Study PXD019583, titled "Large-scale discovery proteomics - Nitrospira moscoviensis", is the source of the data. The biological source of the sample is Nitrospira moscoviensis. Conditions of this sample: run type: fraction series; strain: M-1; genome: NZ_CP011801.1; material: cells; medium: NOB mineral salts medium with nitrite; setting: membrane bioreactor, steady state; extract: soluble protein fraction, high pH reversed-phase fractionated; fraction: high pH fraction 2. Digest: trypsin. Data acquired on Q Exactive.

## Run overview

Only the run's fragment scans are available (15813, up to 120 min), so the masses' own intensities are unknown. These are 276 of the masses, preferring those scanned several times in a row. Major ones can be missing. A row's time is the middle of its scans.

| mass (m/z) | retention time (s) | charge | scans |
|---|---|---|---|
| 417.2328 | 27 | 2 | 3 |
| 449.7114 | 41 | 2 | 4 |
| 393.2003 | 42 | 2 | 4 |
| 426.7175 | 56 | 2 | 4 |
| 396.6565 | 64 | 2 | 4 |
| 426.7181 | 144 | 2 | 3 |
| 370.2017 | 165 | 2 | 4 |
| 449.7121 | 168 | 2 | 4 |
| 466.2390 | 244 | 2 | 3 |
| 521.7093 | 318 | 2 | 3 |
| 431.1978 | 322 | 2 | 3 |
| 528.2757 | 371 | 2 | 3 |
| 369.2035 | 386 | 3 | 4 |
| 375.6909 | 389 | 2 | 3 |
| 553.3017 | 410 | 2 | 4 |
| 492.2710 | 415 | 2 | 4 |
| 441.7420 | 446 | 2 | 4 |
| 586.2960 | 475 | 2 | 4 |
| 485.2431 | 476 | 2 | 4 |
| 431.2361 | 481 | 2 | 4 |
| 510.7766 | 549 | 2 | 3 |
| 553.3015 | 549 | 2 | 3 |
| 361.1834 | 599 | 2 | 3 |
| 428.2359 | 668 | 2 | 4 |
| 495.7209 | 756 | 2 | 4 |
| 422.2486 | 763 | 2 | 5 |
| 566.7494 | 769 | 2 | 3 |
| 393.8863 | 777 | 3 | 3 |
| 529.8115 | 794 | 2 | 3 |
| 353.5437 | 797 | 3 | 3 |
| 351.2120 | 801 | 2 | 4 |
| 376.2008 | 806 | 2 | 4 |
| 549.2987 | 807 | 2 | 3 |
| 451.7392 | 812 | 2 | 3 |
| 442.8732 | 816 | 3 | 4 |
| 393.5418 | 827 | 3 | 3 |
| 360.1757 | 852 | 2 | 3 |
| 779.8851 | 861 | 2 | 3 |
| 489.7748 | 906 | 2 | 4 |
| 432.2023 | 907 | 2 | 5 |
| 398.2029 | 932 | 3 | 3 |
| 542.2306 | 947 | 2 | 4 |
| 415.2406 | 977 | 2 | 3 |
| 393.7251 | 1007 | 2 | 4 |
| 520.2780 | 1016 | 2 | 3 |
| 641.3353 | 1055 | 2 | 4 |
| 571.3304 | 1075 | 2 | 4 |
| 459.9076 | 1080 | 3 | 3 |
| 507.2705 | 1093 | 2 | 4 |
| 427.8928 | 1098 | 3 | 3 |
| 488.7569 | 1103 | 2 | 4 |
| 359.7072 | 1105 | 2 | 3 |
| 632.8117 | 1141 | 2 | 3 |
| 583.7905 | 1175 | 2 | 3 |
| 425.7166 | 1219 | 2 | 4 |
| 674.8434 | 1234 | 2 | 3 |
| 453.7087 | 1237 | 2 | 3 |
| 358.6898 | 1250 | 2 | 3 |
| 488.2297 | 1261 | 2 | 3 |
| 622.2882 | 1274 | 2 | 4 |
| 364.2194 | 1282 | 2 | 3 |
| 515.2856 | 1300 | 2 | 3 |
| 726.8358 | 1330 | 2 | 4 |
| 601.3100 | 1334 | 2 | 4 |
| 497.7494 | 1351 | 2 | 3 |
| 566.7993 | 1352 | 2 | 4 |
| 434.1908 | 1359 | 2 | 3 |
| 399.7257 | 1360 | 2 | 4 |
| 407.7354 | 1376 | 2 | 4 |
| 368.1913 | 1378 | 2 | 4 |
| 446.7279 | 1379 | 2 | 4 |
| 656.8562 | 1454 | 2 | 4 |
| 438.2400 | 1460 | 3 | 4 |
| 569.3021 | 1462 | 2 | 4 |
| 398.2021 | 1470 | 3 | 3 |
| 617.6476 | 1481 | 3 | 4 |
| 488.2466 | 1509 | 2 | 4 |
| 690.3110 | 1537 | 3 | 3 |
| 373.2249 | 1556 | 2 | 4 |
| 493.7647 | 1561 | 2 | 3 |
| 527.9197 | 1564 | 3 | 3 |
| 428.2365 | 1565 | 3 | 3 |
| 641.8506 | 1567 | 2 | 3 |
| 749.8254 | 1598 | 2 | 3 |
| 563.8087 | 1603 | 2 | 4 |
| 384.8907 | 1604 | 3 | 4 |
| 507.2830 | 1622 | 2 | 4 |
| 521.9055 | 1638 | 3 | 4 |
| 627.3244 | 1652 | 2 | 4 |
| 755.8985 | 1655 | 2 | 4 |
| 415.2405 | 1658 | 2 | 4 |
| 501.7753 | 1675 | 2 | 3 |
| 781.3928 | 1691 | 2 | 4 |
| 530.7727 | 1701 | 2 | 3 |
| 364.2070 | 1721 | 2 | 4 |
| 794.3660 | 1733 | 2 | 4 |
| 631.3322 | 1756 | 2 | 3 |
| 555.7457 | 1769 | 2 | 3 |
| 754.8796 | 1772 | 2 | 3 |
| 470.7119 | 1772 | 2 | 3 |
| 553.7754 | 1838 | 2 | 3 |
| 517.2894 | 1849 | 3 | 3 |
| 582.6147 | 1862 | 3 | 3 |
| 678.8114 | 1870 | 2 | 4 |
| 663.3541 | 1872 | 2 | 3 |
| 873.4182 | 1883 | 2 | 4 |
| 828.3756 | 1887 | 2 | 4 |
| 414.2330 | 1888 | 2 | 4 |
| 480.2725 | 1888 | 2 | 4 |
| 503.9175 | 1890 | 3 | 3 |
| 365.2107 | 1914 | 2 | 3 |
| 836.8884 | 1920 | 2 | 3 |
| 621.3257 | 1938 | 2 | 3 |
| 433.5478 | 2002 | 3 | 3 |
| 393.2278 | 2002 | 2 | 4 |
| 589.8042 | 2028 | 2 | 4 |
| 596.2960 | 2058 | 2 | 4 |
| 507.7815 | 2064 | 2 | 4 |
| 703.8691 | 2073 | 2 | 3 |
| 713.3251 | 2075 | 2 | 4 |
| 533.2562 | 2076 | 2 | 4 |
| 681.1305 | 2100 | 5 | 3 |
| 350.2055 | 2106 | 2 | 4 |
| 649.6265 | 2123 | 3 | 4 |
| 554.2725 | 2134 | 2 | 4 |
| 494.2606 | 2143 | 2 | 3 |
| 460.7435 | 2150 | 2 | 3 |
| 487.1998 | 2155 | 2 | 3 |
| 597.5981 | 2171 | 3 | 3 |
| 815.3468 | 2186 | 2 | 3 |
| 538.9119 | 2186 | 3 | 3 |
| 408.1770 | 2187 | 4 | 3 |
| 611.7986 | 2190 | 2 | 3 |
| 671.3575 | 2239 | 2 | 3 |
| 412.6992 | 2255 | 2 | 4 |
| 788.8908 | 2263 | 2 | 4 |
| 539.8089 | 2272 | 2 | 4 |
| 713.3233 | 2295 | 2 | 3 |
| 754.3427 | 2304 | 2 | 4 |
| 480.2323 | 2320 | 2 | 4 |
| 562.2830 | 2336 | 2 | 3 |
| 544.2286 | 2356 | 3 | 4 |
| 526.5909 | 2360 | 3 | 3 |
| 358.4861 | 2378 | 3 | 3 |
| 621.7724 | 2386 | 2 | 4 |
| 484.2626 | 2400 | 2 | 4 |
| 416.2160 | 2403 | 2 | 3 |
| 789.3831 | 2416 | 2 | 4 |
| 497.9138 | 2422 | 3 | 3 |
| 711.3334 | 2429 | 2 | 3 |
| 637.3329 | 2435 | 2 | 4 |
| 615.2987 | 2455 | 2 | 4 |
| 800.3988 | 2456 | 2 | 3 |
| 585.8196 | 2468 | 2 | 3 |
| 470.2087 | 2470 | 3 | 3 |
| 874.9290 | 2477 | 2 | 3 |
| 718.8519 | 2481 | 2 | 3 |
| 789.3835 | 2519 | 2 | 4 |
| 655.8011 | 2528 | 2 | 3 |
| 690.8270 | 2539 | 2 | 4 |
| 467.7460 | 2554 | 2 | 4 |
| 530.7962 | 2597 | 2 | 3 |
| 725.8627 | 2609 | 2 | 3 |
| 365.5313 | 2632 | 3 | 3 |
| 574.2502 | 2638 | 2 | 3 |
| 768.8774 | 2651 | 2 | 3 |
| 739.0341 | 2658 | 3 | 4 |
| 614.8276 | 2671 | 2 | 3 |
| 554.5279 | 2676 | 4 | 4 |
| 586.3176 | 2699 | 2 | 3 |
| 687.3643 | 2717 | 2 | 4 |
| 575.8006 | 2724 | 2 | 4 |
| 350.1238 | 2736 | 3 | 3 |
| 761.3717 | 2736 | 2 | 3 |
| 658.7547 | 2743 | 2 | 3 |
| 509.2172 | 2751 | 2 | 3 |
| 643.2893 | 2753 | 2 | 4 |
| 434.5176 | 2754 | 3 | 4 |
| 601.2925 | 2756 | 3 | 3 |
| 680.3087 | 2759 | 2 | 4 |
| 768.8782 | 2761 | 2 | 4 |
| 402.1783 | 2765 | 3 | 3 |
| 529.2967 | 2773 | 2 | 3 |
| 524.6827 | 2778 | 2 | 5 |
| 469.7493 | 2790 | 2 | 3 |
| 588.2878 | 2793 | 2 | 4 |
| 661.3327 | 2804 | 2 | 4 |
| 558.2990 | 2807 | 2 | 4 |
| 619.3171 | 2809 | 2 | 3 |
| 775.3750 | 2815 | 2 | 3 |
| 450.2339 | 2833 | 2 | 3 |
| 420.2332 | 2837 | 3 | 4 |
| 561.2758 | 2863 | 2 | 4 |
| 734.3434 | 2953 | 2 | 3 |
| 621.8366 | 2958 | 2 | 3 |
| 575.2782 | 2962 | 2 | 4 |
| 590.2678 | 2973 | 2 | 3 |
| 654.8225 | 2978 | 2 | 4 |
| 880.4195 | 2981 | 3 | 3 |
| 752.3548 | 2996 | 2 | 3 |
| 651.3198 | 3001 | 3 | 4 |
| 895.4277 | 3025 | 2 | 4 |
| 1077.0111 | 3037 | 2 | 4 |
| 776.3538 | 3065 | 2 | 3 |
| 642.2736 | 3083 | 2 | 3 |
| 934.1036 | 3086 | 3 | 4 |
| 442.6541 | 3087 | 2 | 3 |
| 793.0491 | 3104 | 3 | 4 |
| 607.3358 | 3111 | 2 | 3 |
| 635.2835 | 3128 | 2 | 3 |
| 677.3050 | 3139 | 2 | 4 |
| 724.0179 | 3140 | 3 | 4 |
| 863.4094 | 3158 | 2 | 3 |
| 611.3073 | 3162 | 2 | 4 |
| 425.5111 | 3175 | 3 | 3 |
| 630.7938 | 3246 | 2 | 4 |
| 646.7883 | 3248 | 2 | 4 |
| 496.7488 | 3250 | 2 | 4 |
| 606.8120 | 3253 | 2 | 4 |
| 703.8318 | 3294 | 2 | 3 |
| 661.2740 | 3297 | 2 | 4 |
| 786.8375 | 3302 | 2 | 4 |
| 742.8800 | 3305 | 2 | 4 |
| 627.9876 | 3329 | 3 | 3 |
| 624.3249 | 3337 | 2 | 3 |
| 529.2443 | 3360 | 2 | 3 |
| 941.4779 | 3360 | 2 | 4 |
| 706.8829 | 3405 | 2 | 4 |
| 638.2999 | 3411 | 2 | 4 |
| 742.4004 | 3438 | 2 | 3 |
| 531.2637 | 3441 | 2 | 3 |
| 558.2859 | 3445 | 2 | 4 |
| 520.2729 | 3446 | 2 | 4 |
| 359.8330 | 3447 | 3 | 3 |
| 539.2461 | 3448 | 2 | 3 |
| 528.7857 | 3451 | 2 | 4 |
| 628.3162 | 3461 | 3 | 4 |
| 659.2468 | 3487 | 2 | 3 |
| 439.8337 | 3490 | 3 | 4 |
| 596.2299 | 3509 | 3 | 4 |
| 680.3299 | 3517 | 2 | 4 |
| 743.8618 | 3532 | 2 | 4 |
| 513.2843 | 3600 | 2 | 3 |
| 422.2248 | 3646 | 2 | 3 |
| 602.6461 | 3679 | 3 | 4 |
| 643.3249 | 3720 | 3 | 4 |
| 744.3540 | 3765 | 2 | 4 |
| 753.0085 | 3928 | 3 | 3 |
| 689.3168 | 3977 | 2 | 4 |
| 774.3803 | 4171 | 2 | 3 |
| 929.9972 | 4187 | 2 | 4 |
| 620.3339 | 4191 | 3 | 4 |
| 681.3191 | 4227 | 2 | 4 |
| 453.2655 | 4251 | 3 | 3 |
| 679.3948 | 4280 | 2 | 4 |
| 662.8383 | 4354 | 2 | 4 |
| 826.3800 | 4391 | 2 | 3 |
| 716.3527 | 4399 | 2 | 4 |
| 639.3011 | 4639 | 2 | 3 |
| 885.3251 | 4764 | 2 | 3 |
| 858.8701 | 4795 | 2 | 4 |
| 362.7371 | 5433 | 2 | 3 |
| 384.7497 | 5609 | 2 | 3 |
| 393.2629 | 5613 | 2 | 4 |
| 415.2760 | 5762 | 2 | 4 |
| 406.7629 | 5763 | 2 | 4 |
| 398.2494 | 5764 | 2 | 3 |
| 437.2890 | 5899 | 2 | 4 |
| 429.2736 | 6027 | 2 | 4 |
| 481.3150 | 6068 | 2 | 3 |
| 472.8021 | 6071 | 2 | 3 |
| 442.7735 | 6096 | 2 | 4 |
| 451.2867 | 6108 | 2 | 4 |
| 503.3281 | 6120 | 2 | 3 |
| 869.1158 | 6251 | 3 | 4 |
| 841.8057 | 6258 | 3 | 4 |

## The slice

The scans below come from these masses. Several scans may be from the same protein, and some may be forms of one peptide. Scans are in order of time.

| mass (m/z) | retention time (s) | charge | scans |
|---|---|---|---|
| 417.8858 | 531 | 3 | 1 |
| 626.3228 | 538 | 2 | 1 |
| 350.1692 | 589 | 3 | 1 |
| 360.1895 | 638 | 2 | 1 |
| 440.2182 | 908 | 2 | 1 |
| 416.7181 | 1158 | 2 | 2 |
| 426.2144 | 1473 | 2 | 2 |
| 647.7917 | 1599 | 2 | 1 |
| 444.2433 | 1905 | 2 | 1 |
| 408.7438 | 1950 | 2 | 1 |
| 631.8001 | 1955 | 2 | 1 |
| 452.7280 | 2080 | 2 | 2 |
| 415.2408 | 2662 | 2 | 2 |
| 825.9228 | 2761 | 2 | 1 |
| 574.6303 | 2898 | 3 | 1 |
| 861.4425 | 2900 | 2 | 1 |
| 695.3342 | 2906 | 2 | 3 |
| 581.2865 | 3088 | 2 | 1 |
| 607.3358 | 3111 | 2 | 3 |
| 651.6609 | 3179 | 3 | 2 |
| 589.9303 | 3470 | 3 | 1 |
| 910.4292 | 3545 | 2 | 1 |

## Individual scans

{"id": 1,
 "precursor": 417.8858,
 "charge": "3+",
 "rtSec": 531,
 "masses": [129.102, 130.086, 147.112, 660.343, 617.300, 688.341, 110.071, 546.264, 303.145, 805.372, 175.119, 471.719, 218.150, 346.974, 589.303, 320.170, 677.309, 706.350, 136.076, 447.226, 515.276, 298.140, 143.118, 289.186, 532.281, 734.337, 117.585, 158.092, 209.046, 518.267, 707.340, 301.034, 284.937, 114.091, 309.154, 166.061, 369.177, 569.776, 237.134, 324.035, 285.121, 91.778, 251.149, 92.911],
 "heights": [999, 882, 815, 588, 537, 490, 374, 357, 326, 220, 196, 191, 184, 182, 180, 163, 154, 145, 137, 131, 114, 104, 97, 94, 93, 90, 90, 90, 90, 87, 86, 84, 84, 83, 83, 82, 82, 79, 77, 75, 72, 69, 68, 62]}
Explained peaks:
m/z 175.119: y1+
m/z 447.226: y4+
m/z 677.309: y6+
m/z 805.372: y7+
m/z 471.719: y8++
m/z 569.776: y10++
m/z 158.092: y1-NH3+
m/z 110.071: immonium H
Top candidate: IPVHQTEASNR, 0.99
Source protein: RNA polymerase sigma factor (rpoD, A0A0K2G796)

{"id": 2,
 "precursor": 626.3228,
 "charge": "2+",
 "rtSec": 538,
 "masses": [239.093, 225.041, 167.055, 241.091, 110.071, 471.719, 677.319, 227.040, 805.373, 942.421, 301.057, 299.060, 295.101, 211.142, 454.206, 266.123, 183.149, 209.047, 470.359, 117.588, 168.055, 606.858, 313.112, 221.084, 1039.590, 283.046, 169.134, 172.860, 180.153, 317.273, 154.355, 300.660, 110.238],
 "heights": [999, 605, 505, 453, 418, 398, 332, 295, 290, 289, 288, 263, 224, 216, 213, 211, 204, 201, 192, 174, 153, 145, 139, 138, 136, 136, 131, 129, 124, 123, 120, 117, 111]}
The same neutral mass as scan 1, in a different charge state and at about the same time. Shared peaks include that scan's y6+, y7+ and y8++.
Explained peaks:
m/z 677.319: y6+
m/z 805.373: y7+
m/z 471.719: y8++
m/z 211.142: b2+
m/z 183.149: a2+
m/z 110.071: immonium H
Top candidate: IPVHQTEASNR, 0.90
Source protein: RNA polymerase sigma factor (rpoD, A0A0K2G796)

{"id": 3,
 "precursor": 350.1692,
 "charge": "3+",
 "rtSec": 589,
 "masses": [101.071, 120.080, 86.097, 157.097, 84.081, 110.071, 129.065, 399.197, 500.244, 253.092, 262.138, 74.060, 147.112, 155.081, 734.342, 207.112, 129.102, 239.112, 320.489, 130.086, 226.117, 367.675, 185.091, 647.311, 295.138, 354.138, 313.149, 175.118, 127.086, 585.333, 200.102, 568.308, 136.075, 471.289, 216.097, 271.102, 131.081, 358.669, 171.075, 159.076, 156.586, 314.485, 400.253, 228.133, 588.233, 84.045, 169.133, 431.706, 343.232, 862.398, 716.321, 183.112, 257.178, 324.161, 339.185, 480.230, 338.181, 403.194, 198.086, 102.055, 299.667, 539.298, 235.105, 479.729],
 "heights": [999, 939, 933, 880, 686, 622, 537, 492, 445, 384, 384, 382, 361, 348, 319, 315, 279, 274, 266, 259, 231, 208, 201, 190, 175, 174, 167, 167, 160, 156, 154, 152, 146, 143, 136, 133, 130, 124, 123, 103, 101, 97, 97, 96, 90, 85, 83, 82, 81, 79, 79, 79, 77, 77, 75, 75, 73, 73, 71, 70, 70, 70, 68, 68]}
Explained peaks: no assignments
Top candidate: unidentified

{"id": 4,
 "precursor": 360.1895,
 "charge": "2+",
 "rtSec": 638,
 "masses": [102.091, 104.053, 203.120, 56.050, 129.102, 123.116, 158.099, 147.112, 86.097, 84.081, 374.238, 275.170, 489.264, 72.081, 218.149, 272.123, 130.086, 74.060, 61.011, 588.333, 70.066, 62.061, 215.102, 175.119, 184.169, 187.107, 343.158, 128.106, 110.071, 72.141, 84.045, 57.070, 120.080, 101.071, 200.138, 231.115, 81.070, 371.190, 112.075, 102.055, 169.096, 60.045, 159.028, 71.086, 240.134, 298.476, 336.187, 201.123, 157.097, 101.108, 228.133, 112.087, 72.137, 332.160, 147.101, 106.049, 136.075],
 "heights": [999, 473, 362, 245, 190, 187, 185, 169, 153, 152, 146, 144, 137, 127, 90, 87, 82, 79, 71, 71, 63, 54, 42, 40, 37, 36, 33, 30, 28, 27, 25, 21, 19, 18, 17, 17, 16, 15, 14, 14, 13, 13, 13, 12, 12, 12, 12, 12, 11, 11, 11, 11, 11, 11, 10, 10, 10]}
Explained peaks:
m/z 147.112: y1+
m/z 218.149: y2+
m/z 275.170: y3+
m/z 374.238: y4+
m/z 489.264: y5+
m/z 588.333: y6+
m/z 231.115: b2+
m/z 129.102: y1-H2O+
m/z 130.086: y1-NH3+
m/z 200.138: y2-H2O+
m/z 201.123: y2-NH3+
m/z 203.120: a2+
m/z 228.133: VGA internal
m/z 272.123: DVG internal
m/z 343.158: DVGA internal
m/z 371.190: VDVG internal
m/z 72.081: immonium V
m/z 84.081: immonium K-NH3
m/z 101.108: immonium K
m/z 104.053: immonium M
Top candidate: MVDVGAK, 0.99
Source protein: Cyclic pyranopterin monophosphate synthase (moaC, A0A0K2GAF4)

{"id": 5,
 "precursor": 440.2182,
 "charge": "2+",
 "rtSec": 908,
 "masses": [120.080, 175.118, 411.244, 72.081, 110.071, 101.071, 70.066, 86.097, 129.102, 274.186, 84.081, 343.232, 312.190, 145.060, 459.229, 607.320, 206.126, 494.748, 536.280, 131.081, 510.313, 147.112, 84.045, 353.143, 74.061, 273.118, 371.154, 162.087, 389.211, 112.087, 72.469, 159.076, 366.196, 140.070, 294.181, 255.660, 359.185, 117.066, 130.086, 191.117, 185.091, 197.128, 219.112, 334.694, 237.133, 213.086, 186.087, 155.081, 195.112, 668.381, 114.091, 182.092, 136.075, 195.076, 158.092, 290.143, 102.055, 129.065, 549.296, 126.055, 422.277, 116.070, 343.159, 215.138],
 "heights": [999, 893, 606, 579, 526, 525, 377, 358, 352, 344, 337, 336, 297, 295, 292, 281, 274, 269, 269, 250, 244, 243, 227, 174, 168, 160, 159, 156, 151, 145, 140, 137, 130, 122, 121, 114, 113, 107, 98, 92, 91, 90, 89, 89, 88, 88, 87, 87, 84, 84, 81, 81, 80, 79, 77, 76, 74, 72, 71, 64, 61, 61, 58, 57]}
Explained peaks:
m/z 175.118: y1+
m/z 290.143: y2+
m/z 389.211: y3+
m/z 536.280: y4+
m/z 607.320: y5+
m/z 145.060: b2+
m/z 273.118: b3+
m/z 158.092: y1-NH3+
m/z 359.185: y6-H2O++
m/z 117.066: a2+
m/z 72.081: immonium V
m/z 84.045: immonium Q-NH3
m/z 101.071: immonium Q
m/z 112.087: immonium R-NH3
m/z 120.080: immonium F
Top candidate: SGQAFVDR, 0.99
Source protein: histidine kinase (NITMOv2_3256, A0A0K2GFC2)

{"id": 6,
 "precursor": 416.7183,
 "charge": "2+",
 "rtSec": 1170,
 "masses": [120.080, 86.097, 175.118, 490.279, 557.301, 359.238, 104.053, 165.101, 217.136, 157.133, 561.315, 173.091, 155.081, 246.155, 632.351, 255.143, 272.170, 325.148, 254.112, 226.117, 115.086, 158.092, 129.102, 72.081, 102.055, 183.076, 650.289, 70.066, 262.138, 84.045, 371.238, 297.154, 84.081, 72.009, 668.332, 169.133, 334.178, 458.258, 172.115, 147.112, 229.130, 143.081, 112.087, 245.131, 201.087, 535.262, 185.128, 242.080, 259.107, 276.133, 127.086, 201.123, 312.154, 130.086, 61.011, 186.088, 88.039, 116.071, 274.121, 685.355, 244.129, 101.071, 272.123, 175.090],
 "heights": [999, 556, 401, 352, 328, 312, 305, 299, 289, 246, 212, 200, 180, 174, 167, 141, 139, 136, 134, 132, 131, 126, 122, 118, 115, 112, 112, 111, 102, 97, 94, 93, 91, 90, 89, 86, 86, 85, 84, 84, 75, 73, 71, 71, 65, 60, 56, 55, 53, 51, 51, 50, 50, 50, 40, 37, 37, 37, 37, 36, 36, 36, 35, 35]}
Explained peaks:
m/z 175.118: y1+
m/z 246.155: y2+
m/z 359.238: y3+
m/z 490.279: y4+
m/z 561.315: y5+
m/z 632.351: y6+
m/z 201.087: b2+
m/z 272.123: b3+
m/z 158.092: y1-NH3+
m/z 229.130: y2-NH3+
m/z 183.076: b2-H2O+
m/z 254.112: b3-H2O+
m/z 325.148: b4-H2O+
m/z 102.055: a1+
m/z 173.091: a2+
m/z 244.129: a3+
m/z 274.121: AAM internal
m/z 84.045: immonium E-H2O
m/z 86.097: immonium L/I
m/z 104.053: immonium M
m/z 112.087: immonium R-NH3
Top candidate: EAAAMLAR, 0.99
Source protein: HEAT repeat domain-containing protein (NITMOv2_4497, A0A0K2GIV6)

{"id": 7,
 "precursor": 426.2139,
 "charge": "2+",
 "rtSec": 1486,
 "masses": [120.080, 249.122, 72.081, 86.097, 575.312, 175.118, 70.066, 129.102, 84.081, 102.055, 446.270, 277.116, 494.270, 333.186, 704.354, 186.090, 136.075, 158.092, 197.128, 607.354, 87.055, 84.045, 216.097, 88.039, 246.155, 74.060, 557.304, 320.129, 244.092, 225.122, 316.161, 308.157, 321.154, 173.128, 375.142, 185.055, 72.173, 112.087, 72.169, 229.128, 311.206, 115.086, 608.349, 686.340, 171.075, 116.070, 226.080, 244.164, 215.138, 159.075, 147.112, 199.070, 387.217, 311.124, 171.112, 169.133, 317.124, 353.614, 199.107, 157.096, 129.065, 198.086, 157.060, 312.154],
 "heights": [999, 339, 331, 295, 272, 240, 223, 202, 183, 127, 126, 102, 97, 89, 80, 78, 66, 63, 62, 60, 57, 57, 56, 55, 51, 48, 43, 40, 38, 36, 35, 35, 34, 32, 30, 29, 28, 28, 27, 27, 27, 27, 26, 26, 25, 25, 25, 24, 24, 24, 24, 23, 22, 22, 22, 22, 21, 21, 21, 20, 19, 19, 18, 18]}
Explained peaks:
m/z 175.118: y1+
m/z 246.155: y2+
m/z 333.186: y3+
m/z 446.270: y4+
m/z 575.312: y5+
m/z 704.354: y6+
m/z 277.116: b2+
m/z 158.092: y1-NH3+
m/z 229.128: y2-NH3+
m/z 316.161: y3-NH3+
m/z 557.304: y5-H2O+
m/z 686.340: y6-H2O+
m/z 249.122: a2+
m/z 159.075: SA internal
m/z 84.045: immonium E-H2O
m/z 86.097: immonium L/I
m/z 102.055: immonium E
m/z 112.087: immonium R-NH3
m/z 120.080: immonium F
Top candidate: FEELSAR, 0.99
Source protein: Putative Tol-Pal system protein YbgF (NITMOv2_3693, A0A0K2GGJ8)

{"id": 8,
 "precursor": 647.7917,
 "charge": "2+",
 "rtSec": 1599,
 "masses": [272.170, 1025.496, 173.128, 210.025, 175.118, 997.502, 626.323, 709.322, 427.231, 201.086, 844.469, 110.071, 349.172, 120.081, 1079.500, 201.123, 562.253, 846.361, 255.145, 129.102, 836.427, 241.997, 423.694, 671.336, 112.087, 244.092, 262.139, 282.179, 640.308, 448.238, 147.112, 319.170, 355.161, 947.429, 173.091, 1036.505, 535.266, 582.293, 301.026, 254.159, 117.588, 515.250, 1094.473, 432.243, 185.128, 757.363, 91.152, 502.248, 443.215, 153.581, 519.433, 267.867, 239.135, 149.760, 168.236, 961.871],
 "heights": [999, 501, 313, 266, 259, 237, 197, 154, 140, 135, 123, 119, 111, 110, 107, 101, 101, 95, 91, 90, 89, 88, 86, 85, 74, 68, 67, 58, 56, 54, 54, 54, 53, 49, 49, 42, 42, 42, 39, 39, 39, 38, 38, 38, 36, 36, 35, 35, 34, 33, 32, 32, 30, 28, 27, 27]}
Explained peaks:
m/z 175.118: y1+
m/z 319.170: y3+
m/z 562.253: y5+
m/z 709.322: y6+
m/z 355.161: y6++
m/z 423.694: y7++
m/z 947.429: y8+
m/z 201.086: b2+
m/z 173.091: a2+
m/z 110.071: immonium H
m/z 112.087: immonium R-NH3
m/z 120.081: immonium F
Top candidate: AEFTHFNESGR, 0.99
Source protein: Cyclic pyranopterin monophosphate synthase (moaC, A0A0K2GAF4)

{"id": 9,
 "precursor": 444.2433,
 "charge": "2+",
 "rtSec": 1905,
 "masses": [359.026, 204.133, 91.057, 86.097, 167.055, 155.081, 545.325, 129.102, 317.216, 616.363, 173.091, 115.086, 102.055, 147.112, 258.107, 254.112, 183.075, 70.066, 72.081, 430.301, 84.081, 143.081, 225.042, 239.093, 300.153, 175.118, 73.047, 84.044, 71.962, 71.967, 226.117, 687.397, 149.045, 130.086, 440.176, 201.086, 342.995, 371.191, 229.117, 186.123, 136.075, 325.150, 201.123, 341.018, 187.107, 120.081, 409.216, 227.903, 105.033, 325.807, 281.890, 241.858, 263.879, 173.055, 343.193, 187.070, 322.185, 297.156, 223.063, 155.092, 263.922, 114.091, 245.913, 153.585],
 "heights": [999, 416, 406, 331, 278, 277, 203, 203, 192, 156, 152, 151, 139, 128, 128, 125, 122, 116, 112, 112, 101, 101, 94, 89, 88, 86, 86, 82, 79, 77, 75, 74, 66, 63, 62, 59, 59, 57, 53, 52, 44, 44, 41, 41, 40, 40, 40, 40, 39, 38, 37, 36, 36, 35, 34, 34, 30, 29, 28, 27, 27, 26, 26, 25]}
Explained peaks:
m/z 147.112: y1+
m/z 204.133: y2+
m/z 317.216: y3+
m/z 430.301: y4+
m/z 545.325: y5+
m/z 616.363: y6+
m/z 687.397: y7+
m/z 201.086: b2+
m/z 129.102: y1-H2O+
m/z 130.086: y1-NH3+
m/z 186.123: y2-H2O+
m/z 187.107: y2-NH3+
m/z 183.075: b2-H2O+
m/z 254.112: b3-H2O+
m/z 325.150: b4-H2O+
m/z 440.176: b5-H2O+
m/z 102.055: a1+
m/z 173.091: a2+
m/z 258.107: AAD internal
m/z 300.153: ADL internal
m/z 371.191: AADL internal
m/z 84.044: immonium E-H2O
m/z 84.081: immonium K-NH3
m/z 86.097: immonium L/I
Top candidate: EAAADLLGK, 0.99
Source protein: HEAT repeat domain-containing protein (NITMOv2_4497, A0A0K2GIV6)

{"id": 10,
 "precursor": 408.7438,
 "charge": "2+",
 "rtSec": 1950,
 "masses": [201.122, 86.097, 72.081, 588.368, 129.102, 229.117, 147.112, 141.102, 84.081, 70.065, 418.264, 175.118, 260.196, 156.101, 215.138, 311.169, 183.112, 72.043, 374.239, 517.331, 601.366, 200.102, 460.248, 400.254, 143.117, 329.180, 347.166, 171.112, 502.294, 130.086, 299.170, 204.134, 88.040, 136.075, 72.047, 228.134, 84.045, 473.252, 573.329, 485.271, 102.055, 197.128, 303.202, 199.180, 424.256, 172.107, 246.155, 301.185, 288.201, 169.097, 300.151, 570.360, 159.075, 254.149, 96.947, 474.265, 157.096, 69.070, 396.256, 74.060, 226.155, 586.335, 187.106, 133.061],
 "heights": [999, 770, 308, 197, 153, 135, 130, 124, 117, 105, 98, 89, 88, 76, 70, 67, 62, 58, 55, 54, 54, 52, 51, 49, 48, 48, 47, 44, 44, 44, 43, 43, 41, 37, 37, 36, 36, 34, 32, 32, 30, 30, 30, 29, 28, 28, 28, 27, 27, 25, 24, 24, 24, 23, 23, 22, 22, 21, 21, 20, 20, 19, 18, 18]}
Explained peaks:
m/z 147.112: y1+
m/z 260.196: y2+
m/z 418.264: y4+
m/z 517.331: y5+
m/z 588.368: y6+
m/z 229.117: b2+
m/z 300.151: b3+
m/z 129.102: y1-H2O+
m/z 130.086: y1-NH3+
m/z 400.254: y4-H2O+
m/z 570.360: y6-H2O+
m/z 88.040: a1+
m/z 201.122: a2+
m/z 143.117: AV-CO internal
m/z 157.096: VG internal
m/z 159.075: GT internal
m/z 171.112: AV internal
m/z 197.128: TL-H2O internal
m/z 215.138: TL internal
m/z 228.134: AVG internal
m/z 329.180: AVGT internal
m/z 72.081: immonium V
m/z 74.060: immonium T
m/z 84.081: immonium K-NH3
m/z 86.097: immonium L/I
Top candidate: DIAVGTLK, 0.99
Source protein: HEAT repeat domain-containing protein (NITMOv2_4497, A0A0K2GIV6)

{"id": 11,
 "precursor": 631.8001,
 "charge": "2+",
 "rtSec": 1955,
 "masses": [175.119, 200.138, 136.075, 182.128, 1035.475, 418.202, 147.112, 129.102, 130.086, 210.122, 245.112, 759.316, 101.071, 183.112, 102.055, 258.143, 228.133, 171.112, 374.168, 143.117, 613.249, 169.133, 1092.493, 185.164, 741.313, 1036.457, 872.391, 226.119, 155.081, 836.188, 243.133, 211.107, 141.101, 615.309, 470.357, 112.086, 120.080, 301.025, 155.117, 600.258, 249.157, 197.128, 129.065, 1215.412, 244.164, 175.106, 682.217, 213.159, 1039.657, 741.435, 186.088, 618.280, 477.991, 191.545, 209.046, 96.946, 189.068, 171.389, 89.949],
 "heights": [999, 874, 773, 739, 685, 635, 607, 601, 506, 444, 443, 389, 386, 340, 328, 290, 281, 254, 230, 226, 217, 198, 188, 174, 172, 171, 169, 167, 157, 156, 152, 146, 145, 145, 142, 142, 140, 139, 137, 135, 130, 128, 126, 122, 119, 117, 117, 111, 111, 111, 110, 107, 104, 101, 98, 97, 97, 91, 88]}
Explained peaks:
m/z 175.119: y1+
m/z 418.202: y3+
m/z 759.316: y6+
m/z 1035.475: y8+
m/z 228.133: b2+
m/z 613.249: y5-NH3+
m/z 741.313: y6-H2O+
m/z 210.122: b2-H2O+
m/z 211.107: b2-NH3+
m/z 374.168: b3-NH3+
m/z 615.309: b5-H2O+
m/z 101.071: a1+
m/z 200.138: a2+
m/z 243.133: LE internal
m/z 102.055: immonium E
m/z 112.086: immonium R-NH3
m/z 136.075: immonium Y
Top candidate: QVYLEPDQDR, 0.60; else other, 0.40
Source protein: Predicted DNA-binding protein ribbon-helix-helix domain-containing protein (NITMOv2_3054, A0A0K2GES8), if the peptide is right

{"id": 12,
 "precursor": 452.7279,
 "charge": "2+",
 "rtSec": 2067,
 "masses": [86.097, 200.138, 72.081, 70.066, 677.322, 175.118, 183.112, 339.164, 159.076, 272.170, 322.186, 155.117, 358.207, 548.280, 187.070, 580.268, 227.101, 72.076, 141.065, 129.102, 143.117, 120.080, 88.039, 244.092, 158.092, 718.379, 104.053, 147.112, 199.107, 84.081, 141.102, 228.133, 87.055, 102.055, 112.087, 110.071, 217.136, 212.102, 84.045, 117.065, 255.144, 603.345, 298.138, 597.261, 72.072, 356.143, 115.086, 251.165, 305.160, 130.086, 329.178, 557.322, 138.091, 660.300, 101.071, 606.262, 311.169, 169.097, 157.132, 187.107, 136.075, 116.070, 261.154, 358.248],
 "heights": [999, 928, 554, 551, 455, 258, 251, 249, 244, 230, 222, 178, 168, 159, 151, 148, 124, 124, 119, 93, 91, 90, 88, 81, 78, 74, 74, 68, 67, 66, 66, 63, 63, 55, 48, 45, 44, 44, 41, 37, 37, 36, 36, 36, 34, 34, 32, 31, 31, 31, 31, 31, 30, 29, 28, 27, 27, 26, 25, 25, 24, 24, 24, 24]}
Explained peaks:
m/z 175.118: y1+
m/z 272.170: y2+
m/z 548.280: y4+
m/z 718.379: y6+
m/z 187.070: b2+
m/z 244.092: b3+
m/z 158.092: y1-NH3+
m/z 255.144: y2-NH3+
m/z 339.164: b4-H2O+
m/z 159.076: a2+
m/z 199.107: EP-CO internal
m/z 227.101: EP internal
m/z 70.066: immonium P
m/z 84.045: immonium E-H2O
m/z 86.097: immonium L/I
m/z 102.055: immonium E
m/z 112.087: immonium R-NH3
m/z 120.080: immonium F
Top candidate: GEGLFEPR, 0.75; else other, 0.25
Source protein: Efflux transporter, RND family, MFP subunit (Modular protein) (NITMOv2_2913, A0A0K2GEM5), if the peptide is right

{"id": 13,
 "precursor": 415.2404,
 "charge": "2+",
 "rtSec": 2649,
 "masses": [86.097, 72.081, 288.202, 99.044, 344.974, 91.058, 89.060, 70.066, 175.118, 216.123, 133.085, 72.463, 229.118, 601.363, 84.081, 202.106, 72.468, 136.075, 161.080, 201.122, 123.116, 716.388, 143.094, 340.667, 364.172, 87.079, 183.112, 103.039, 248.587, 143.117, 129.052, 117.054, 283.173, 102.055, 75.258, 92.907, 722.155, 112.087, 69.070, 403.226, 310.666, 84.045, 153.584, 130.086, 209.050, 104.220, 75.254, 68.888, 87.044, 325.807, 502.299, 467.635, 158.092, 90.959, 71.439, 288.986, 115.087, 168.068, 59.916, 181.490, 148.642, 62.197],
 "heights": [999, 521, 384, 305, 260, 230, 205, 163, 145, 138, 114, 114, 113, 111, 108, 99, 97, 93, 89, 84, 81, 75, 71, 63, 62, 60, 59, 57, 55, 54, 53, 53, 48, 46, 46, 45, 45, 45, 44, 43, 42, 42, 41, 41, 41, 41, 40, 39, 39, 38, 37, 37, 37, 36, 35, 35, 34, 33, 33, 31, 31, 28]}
Explained peaks:
m/z 175.118: y1+
m/z 288.202: y2+
m/z 403.226: y3+
m/z 502.299: y4+
m/z 601.363: y5+
m/z 716.388: y6+
m/z 229.118: b2+
m/z 158.092: y1-NH3+
m/z 201.122: a2+
m/z 72.081: immonium V
m/z 86.097: immonium L/I
m/z 112.087: immonium R-NH3
Top candidate: IDVVDLR, 0.99
Source protein: Polymerase beta nucleotidyltransferase domain-containing protein (NITMOv2_2741, A0A0K2GDX1)

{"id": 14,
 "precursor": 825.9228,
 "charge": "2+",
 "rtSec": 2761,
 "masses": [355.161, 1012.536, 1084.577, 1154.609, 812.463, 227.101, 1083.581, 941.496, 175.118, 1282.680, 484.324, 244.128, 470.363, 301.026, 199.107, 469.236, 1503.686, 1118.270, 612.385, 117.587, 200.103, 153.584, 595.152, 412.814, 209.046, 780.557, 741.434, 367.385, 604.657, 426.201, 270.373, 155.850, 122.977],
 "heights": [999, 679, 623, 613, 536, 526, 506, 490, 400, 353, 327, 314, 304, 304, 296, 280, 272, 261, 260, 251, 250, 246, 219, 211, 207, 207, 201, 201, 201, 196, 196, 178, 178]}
Explained peaks:
m/z 175.118: y1+
m/z 484.324: y4+
m/z 612.385: y5+
m/z 741.434: y6+
m/z 812.463: y7+
m/z 941.496: y8+
m/z 1012.536: y9+
m/z 1083.581: y10+
m/z 1154.609: y11+
m/z 1282.680: y12+
m/z 355.161: PEQ internal
m/z 426.201: APEQ internal
m/z 1084.577: y10+ isotope
Top candidate: AAPEQAAAEAEQPVLR, 0.99
Source protein: Putative Guanyl-specific ribonuclease Sa3 (NITMOv2_4608, A0A0K2GJ64)

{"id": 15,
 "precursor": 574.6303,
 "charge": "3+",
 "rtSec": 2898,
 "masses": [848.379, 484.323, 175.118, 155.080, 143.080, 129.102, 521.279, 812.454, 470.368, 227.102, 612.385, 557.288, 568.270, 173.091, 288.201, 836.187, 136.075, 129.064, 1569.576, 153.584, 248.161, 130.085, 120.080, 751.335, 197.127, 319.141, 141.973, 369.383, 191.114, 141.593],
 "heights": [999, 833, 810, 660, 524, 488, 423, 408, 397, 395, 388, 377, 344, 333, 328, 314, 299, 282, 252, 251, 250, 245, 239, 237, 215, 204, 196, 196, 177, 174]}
Relative to scan 14, this peptide measures about 71.04 Da heavier. Recurring here: scan 14's y1+, y4+, y5+ and y7+.
Explained peaks:
m/z 175.118: y1+
m/z 288.201: y2+
m/z 484.323: y4+
m/z 612.385: y5+
m/z 812.454: y7+
m/z 143.080: b2+
m/z 568.270: b6+
Top candidate: AAAPEQAAAEAEQPVLR, 0.90
Source protein: Putative Guanyl-specific ribonuclease Sa3 (NITMOv2_4608, A0A0K2GJ64)

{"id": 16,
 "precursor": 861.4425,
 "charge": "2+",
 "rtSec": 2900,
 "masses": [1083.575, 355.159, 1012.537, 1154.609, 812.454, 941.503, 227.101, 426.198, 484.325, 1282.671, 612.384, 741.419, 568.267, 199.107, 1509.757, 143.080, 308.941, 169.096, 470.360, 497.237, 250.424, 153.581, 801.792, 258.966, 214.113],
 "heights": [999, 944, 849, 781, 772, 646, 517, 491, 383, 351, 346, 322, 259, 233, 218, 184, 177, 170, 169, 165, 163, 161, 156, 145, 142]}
The same neutral mass as scan 15, at another charge and at about the same time. Shared peaks include scan 15's b2+, b6+, y4+, y5+ and y7+.
Explained peaks:
m/z 484.325: y4+
m/z 612.384: y5+
m/z 741.419: y6+
m/z 812.454: y7+
m/z 941.503: y8+
m/z 1012.537: y9+
m/z 1083.575: y10+
m/z 1154.609: y11+
m/z 1282.671: y12+
m/z 143.080: b2+
m/z 214.113: b3+
m/z 568.267: b6+
m/z 169.096: AP internal
m/z 199.107: PE-CO internal
m/z 227.101: PE internal
m/z 355.159: PEQ internal
m/z 426.198: APEQ internal
Top candidate: AAAPEQAAAEAEQPVLR, 0.99
Source protein: Putative Guanyl-specific ribonuclease Sa3 (NITMOv2_4608, A0A0K2GJ64)

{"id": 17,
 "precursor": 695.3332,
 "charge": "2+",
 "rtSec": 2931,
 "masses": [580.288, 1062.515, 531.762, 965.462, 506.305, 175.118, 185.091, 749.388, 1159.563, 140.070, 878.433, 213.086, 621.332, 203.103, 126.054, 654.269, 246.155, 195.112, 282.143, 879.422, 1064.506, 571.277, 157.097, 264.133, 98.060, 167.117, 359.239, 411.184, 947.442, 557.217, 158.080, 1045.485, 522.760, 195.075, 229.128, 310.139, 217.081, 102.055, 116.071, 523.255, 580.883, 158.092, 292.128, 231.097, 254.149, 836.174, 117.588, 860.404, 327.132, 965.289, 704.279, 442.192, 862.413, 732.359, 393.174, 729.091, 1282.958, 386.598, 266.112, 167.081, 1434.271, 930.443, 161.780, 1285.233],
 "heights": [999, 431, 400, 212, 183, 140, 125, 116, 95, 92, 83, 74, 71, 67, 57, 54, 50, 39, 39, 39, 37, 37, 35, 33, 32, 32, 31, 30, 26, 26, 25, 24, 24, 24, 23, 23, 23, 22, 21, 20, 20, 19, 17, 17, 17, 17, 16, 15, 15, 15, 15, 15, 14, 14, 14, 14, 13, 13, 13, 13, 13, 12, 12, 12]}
Explained peaks:
m/z 175.118: y1+
m/z 246.155: y2+
m/z 359.239: y3+
m/z 506.305: y4+
m/z 621.332: y5+
m/z 749.388: y6+
m/z 878.433: y7+
m/z 965.462: y8+
m/z 1062.515: y9+
m/z 531.762: y9++
m/z 1159.563: y10+
m/z 580.288: y10++
m/z 231.097: b2+
m/z 158.092: y1-NH3+
m/z 229.128: y2-NH3+
m/z 732.359: y6-NH3+
m/z 1045.485: y9-NH3+
m/z 522.760: y9-H2O++
m/z 571.277: y10-H2O++
m/z 213.086: b2-H2O+
m/z 310.139: b3-H2O+
m/z 102.055: a1+
m/z 203.103: a2+
m/z 157.097: PS-CO internal
m/z 167.081: PS-H2O internal
m/z 167.117: PP-CO internal
m/z 185.091: PS internal
m/z 195.112: PP internal
m/z 217.081: SE internal
m/z 264.133: PPS-H2O internal
m/z 282.143: PPS internal
m/z 411.184: PPSE internal
m/z 442.192: PSEQ internal
m/z 557.217: PSEQD internal
m/z 654.269: PPSEQD internal
Top candidate: ETPPSEQDFLAR, 0.99
Source protein: Fructose-1,6-bisphosphatase class 1 (fbp, A0A0K2GFZ5)

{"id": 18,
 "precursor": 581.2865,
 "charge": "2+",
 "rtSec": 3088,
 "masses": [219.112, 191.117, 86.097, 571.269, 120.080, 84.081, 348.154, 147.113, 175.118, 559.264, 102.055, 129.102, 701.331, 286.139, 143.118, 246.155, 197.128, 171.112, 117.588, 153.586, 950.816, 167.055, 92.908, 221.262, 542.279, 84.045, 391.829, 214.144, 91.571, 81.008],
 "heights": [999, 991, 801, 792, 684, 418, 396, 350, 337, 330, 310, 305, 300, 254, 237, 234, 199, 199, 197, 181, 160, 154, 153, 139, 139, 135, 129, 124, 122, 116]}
Explained peaks: no assignments
Top candidate: unidentified

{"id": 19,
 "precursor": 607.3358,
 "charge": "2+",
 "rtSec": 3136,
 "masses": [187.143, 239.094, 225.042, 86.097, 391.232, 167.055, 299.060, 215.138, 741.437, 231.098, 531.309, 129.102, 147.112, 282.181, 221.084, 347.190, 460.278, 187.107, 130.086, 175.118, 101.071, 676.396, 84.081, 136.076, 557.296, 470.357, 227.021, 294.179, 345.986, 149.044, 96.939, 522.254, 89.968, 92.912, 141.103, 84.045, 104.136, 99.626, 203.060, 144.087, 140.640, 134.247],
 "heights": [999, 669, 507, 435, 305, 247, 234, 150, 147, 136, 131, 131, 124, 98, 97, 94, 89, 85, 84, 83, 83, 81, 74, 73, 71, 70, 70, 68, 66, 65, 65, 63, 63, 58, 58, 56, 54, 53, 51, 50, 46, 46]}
Explained peaks:
m/z 147.112: y1+
m/z 347.190: y3+
m/z 460.278: y4+
m/z 531.309: y5+
m/z 741.437: y7+
m/z 215.138: b2+
m/z 129.102: y1-H2O+
m/z 130.086: y1-NH3+
m/z 187.143: a2+
m/z 282.181: PLA internal
m/z 84.045: immonium E-H2O
m/z 84.081: immonium K-NH3
m/z 86.097: immonium L/I
Top candidate: TIEEPLALAEK, 0.99
Source protein: Adenosylcobinamide kinase (cobP, A0A0K2GAN4)

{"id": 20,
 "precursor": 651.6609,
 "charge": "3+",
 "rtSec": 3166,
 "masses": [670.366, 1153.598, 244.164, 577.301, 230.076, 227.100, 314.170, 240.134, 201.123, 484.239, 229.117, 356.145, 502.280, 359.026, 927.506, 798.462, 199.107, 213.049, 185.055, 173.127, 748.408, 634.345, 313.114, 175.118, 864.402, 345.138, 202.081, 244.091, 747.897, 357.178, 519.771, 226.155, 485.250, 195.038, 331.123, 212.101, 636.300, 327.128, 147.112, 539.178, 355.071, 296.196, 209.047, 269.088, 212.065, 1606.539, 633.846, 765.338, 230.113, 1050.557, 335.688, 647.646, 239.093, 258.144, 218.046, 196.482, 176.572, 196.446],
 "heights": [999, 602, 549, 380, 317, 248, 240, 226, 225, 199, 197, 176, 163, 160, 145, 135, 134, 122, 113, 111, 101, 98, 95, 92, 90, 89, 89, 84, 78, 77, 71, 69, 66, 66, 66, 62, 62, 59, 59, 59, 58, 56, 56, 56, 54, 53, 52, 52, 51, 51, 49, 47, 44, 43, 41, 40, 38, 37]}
Explained peaks:
m/z 175.118: y1+
m/z 502.280: y4+
m/z 670.366: y6+
m/z 335.688: y6++
m/z 798.462: y7+
m/z 927.506: y8+
m/z 1153.598: y10+
m/z 577.301: y10++
m/z 633.846: y11++
m/z 747.897: y13++
m/z 230.076: b2+
m/z 331.123: b3+
m/z 485.250: y4-NH3+
m/z 519.771: y9-H2O++
m/z 212.065: b2-H2O+
m/z 213.049: b2-NH3+
m/z 313.114: b3-H2O+
m/z 202.081: a2+
m/z 199.107: PE-CO internal
m/z 201.123: DL-CO internal
m/z 212.101: TQ-H2O internal
m/z 226.155: KP internal
m/z 227.100: PE internal
m/z 229.117: DL internal
m/z 230.113: TQ internal
m/z 240.134: EK-H2O internal
m/z 244.091: QD internal
m/z 258.144: EK internal
m/z 327.128: TQD-H2O internal
m/z 345.138: TQD internal
m/z 356.145: PEE internal
m/z 357.178: QDL internal
m/z 484.239: PEEK internal
Top candidate: DNTQDLLPEEKPAPVMR, 0.99
Source protein: RNA polymerase sigma factor (rpoD, A0A0K2G796)

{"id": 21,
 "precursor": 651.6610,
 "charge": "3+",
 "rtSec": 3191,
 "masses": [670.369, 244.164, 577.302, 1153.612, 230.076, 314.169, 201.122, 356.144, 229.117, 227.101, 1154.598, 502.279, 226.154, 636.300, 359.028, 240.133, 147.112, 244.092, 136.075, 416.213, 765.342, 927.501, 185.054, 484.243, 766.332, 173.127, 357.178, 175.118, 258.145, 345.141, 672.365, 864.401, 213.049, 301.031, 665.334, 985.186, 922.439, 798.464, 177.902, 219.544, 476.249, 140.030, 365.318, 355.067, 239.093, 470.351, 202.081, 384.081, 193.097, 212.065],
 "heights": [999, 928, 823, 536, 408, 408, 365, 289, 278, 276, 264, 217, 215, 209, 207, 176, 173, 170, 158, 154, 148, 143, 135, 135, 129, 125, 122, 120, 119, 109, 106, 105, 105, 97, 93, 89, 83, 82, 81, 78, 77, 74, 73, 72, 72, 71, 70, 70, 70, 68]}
Same precursor as scan 20 and at about the same time. Recurring here: that scan's b2+, y1+, y4+, y6+, y7+, y8+, y10+ and y10++.
Explained peaks:
m/z 175.118: y1+
m/z 502.279: y4+
m/z 670.369: y6+
m/z 798.464: y7+
m/z 927.501: y8+
m/z 1153.612: y10+
m/z 577.302: y10++
m/z 230.076: b2+
m/z 212.065: b2-H2O+
m/z 213.049: b2-NH3+
m/z 202.081: a2+
m/z 345.141: TQD internal
m/z 356.144: PEE internal
m/z 357.178: QDL internal
Top candidate: DNTQDLLPEEKPAPVMR, 0.90
Source protein: RNA polymerase sigma factor (rpoD, A0A0K2G796)

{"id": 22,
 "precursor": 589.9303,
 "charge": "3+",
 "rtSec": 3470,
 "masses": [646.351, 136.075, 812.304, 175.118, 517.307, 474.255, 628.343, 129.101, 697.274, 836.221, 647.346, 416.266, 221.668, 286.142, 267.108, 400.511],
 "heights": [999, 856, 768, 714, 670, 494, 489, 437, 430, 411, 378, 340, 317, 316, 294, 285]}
Explained peaks:
m/z 175.118: y1+
m/z 416.266: y3+
m/z 517.307: y4+
m/z 646.351: y5+
m/z 697.274: b6+
m/z 812.304: b7+
m/z 628.343: y5-H2O+
m/z 267.108: EH internal
m/z 136.075: immonium Y
Top candidate: DSEEHVDYFETQLR, 0.90
Source protein: Bacterioferritin (bfrA, A0A0K2G9N6)

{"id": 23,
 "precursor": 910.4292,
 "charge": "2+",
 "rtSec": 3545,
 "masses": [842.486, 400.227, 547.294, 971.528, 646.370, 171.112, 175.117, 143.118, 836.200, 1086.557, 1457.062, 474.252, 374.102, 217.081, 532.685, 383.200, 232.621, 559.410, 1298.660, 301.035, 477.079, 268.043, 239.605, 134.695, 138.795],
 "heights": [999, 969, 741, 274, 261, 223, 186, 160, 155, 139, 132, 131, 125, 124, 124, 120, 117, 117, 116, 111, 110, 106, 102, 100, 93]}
Explained peaks:
m/z 175.117: y1+
m/z 400.227: y3+
m/z 547.294: y4+
m/z 646.370: y5+
m/z 842.486: y7+
m/z 971.528: y8+
m/z 1086.557: y9+
m/z 171.112: b2+
m/z 383.200: y3-NH3+
m/z 143.118: a2+
m/z 217.081: SE internal
Top candidate: GLASEEM(+15.99)DEPVVFPQR, 0.99
Source protein: Fructose-1,6-bisphosphatase class 1 (fbp, A0A0K2GFZ5)

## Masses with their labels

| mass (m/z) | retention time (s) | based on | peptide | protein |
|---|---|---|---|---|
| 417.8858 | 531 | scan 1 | IPVHQTEASNR | rpoD |
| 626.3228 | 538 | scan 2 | IPVHQTEASNR | rpoD |
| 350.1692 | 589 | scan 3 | unlabelled | - |
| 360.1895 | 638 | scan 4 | MVDVGAK | moaC |
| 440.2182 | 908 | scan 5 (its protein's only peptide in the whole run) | SGQAFVDR | histidine kinase (A0A0K2GFC2) (rests on one peptide) |
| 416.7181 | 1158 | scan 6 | EAAAMLAR | HEAT repeat domain-containing protein (A0A0K2GIV6) |
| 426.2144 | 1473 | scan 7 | FEELSAR | Putative Tol-Pal system protein YbgF (A0A0K2GGJ8) |
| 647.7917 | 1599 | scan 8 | AEFTHFNESGR | moaC |
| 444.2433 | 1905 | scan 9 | EAAADLLGK | HEAT repeat domain-containing protein (A0A0K2GIV6) |
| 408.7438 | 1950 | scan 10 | DIAVGTLK | HEAT repeat domain-containing protein (A0A0K2GIV6) |
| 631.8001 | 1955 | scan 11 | QVYLEPDQDR (uncertain) | Predicted DNA-binding protein ribbon-helix-helix domain-containing protein (A0A0K2GES8), if the peptide is right |
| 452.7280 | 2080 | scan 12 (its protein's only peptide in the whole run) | GEGLFEPR (uncertain) | Efflux transporter, RND family, MFP subunit (Modular protein) (A0A0K2GEM5), if the peptide is right (rests on one peptide) |
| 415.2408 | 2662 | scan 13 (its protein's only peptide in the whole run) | IDVVDLR | Polymerase beta nucleotidyltransferase domain-containing protein (A0A0K2GDX1) (rests on one peptide) |
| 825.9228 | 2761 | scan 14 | AAPEQAAAEAEQPVLR | Putative Guanyl-specific ribonuclease Sa3 (A0A0K2GJ64) |
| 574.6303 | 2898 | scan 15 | AAAPEQAAAEAEQPVLR | Putative Guanyl-specific ribonuclease Sa3 (A0A0K2GJ64) |
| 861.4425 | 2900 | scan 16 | AAAPEQAAAEAEQPVLR | Putative Guanyl-specific ribonuclease Sa3 (A0A0K2GJ64) |
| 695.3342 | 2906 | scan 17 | ETPPSEQDFLAR | fbp |
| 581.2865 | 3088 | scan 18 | unlabelled | - |
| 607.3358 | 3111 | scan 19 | TIEEPLALAEK | cobP |
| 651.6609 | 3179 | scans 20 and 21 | DNTQDLLPEEKPAPVMR | rpoD |
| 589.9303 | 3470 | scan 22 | DSEEHVDYFETQLR | bfrA |
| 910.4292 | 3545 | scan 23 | GLASEEM(+15.99)DEPVVFPQR | fbp |

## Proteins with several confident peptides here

- Scans 1, 2, 20 and 21: 2 peptides of RNA polymerase sigma factor (rpoD, A0A0K2G796). These scans cover residues 51-67 and 273-283 of its 431 residues.
- Scans 4 and 8: 2 peptides of Cyclic pyranopterin monophosphate synthase (moaC, A0A0K2GAF4). These scans cover residues 2-12 and 15-21 of its 170 residues.
- Scans 6, 9 and 10: 3 peptides of HEAT repeat domain-containing protein (NITMOv2_4497, A0A0K2GIV6). These scans cover residues 53-60, 176-183 and 243-251 of its 365 residues.
- Scans 14, 15 and 16: 2 peptides of Putative Guanyl-specific ribonuclease Sa3 (NITMOv2_4608, A0A0K2GJ64). These scans cover residues 38-54 of its 139 residues.
- Scans 17 and 23: 2 peptides of Fructose-1,6-bisphosphatase class 1 (fbp, A0A0K2GFZ5). These scans cover residues 81-96 and 133-144 of its 325 residues.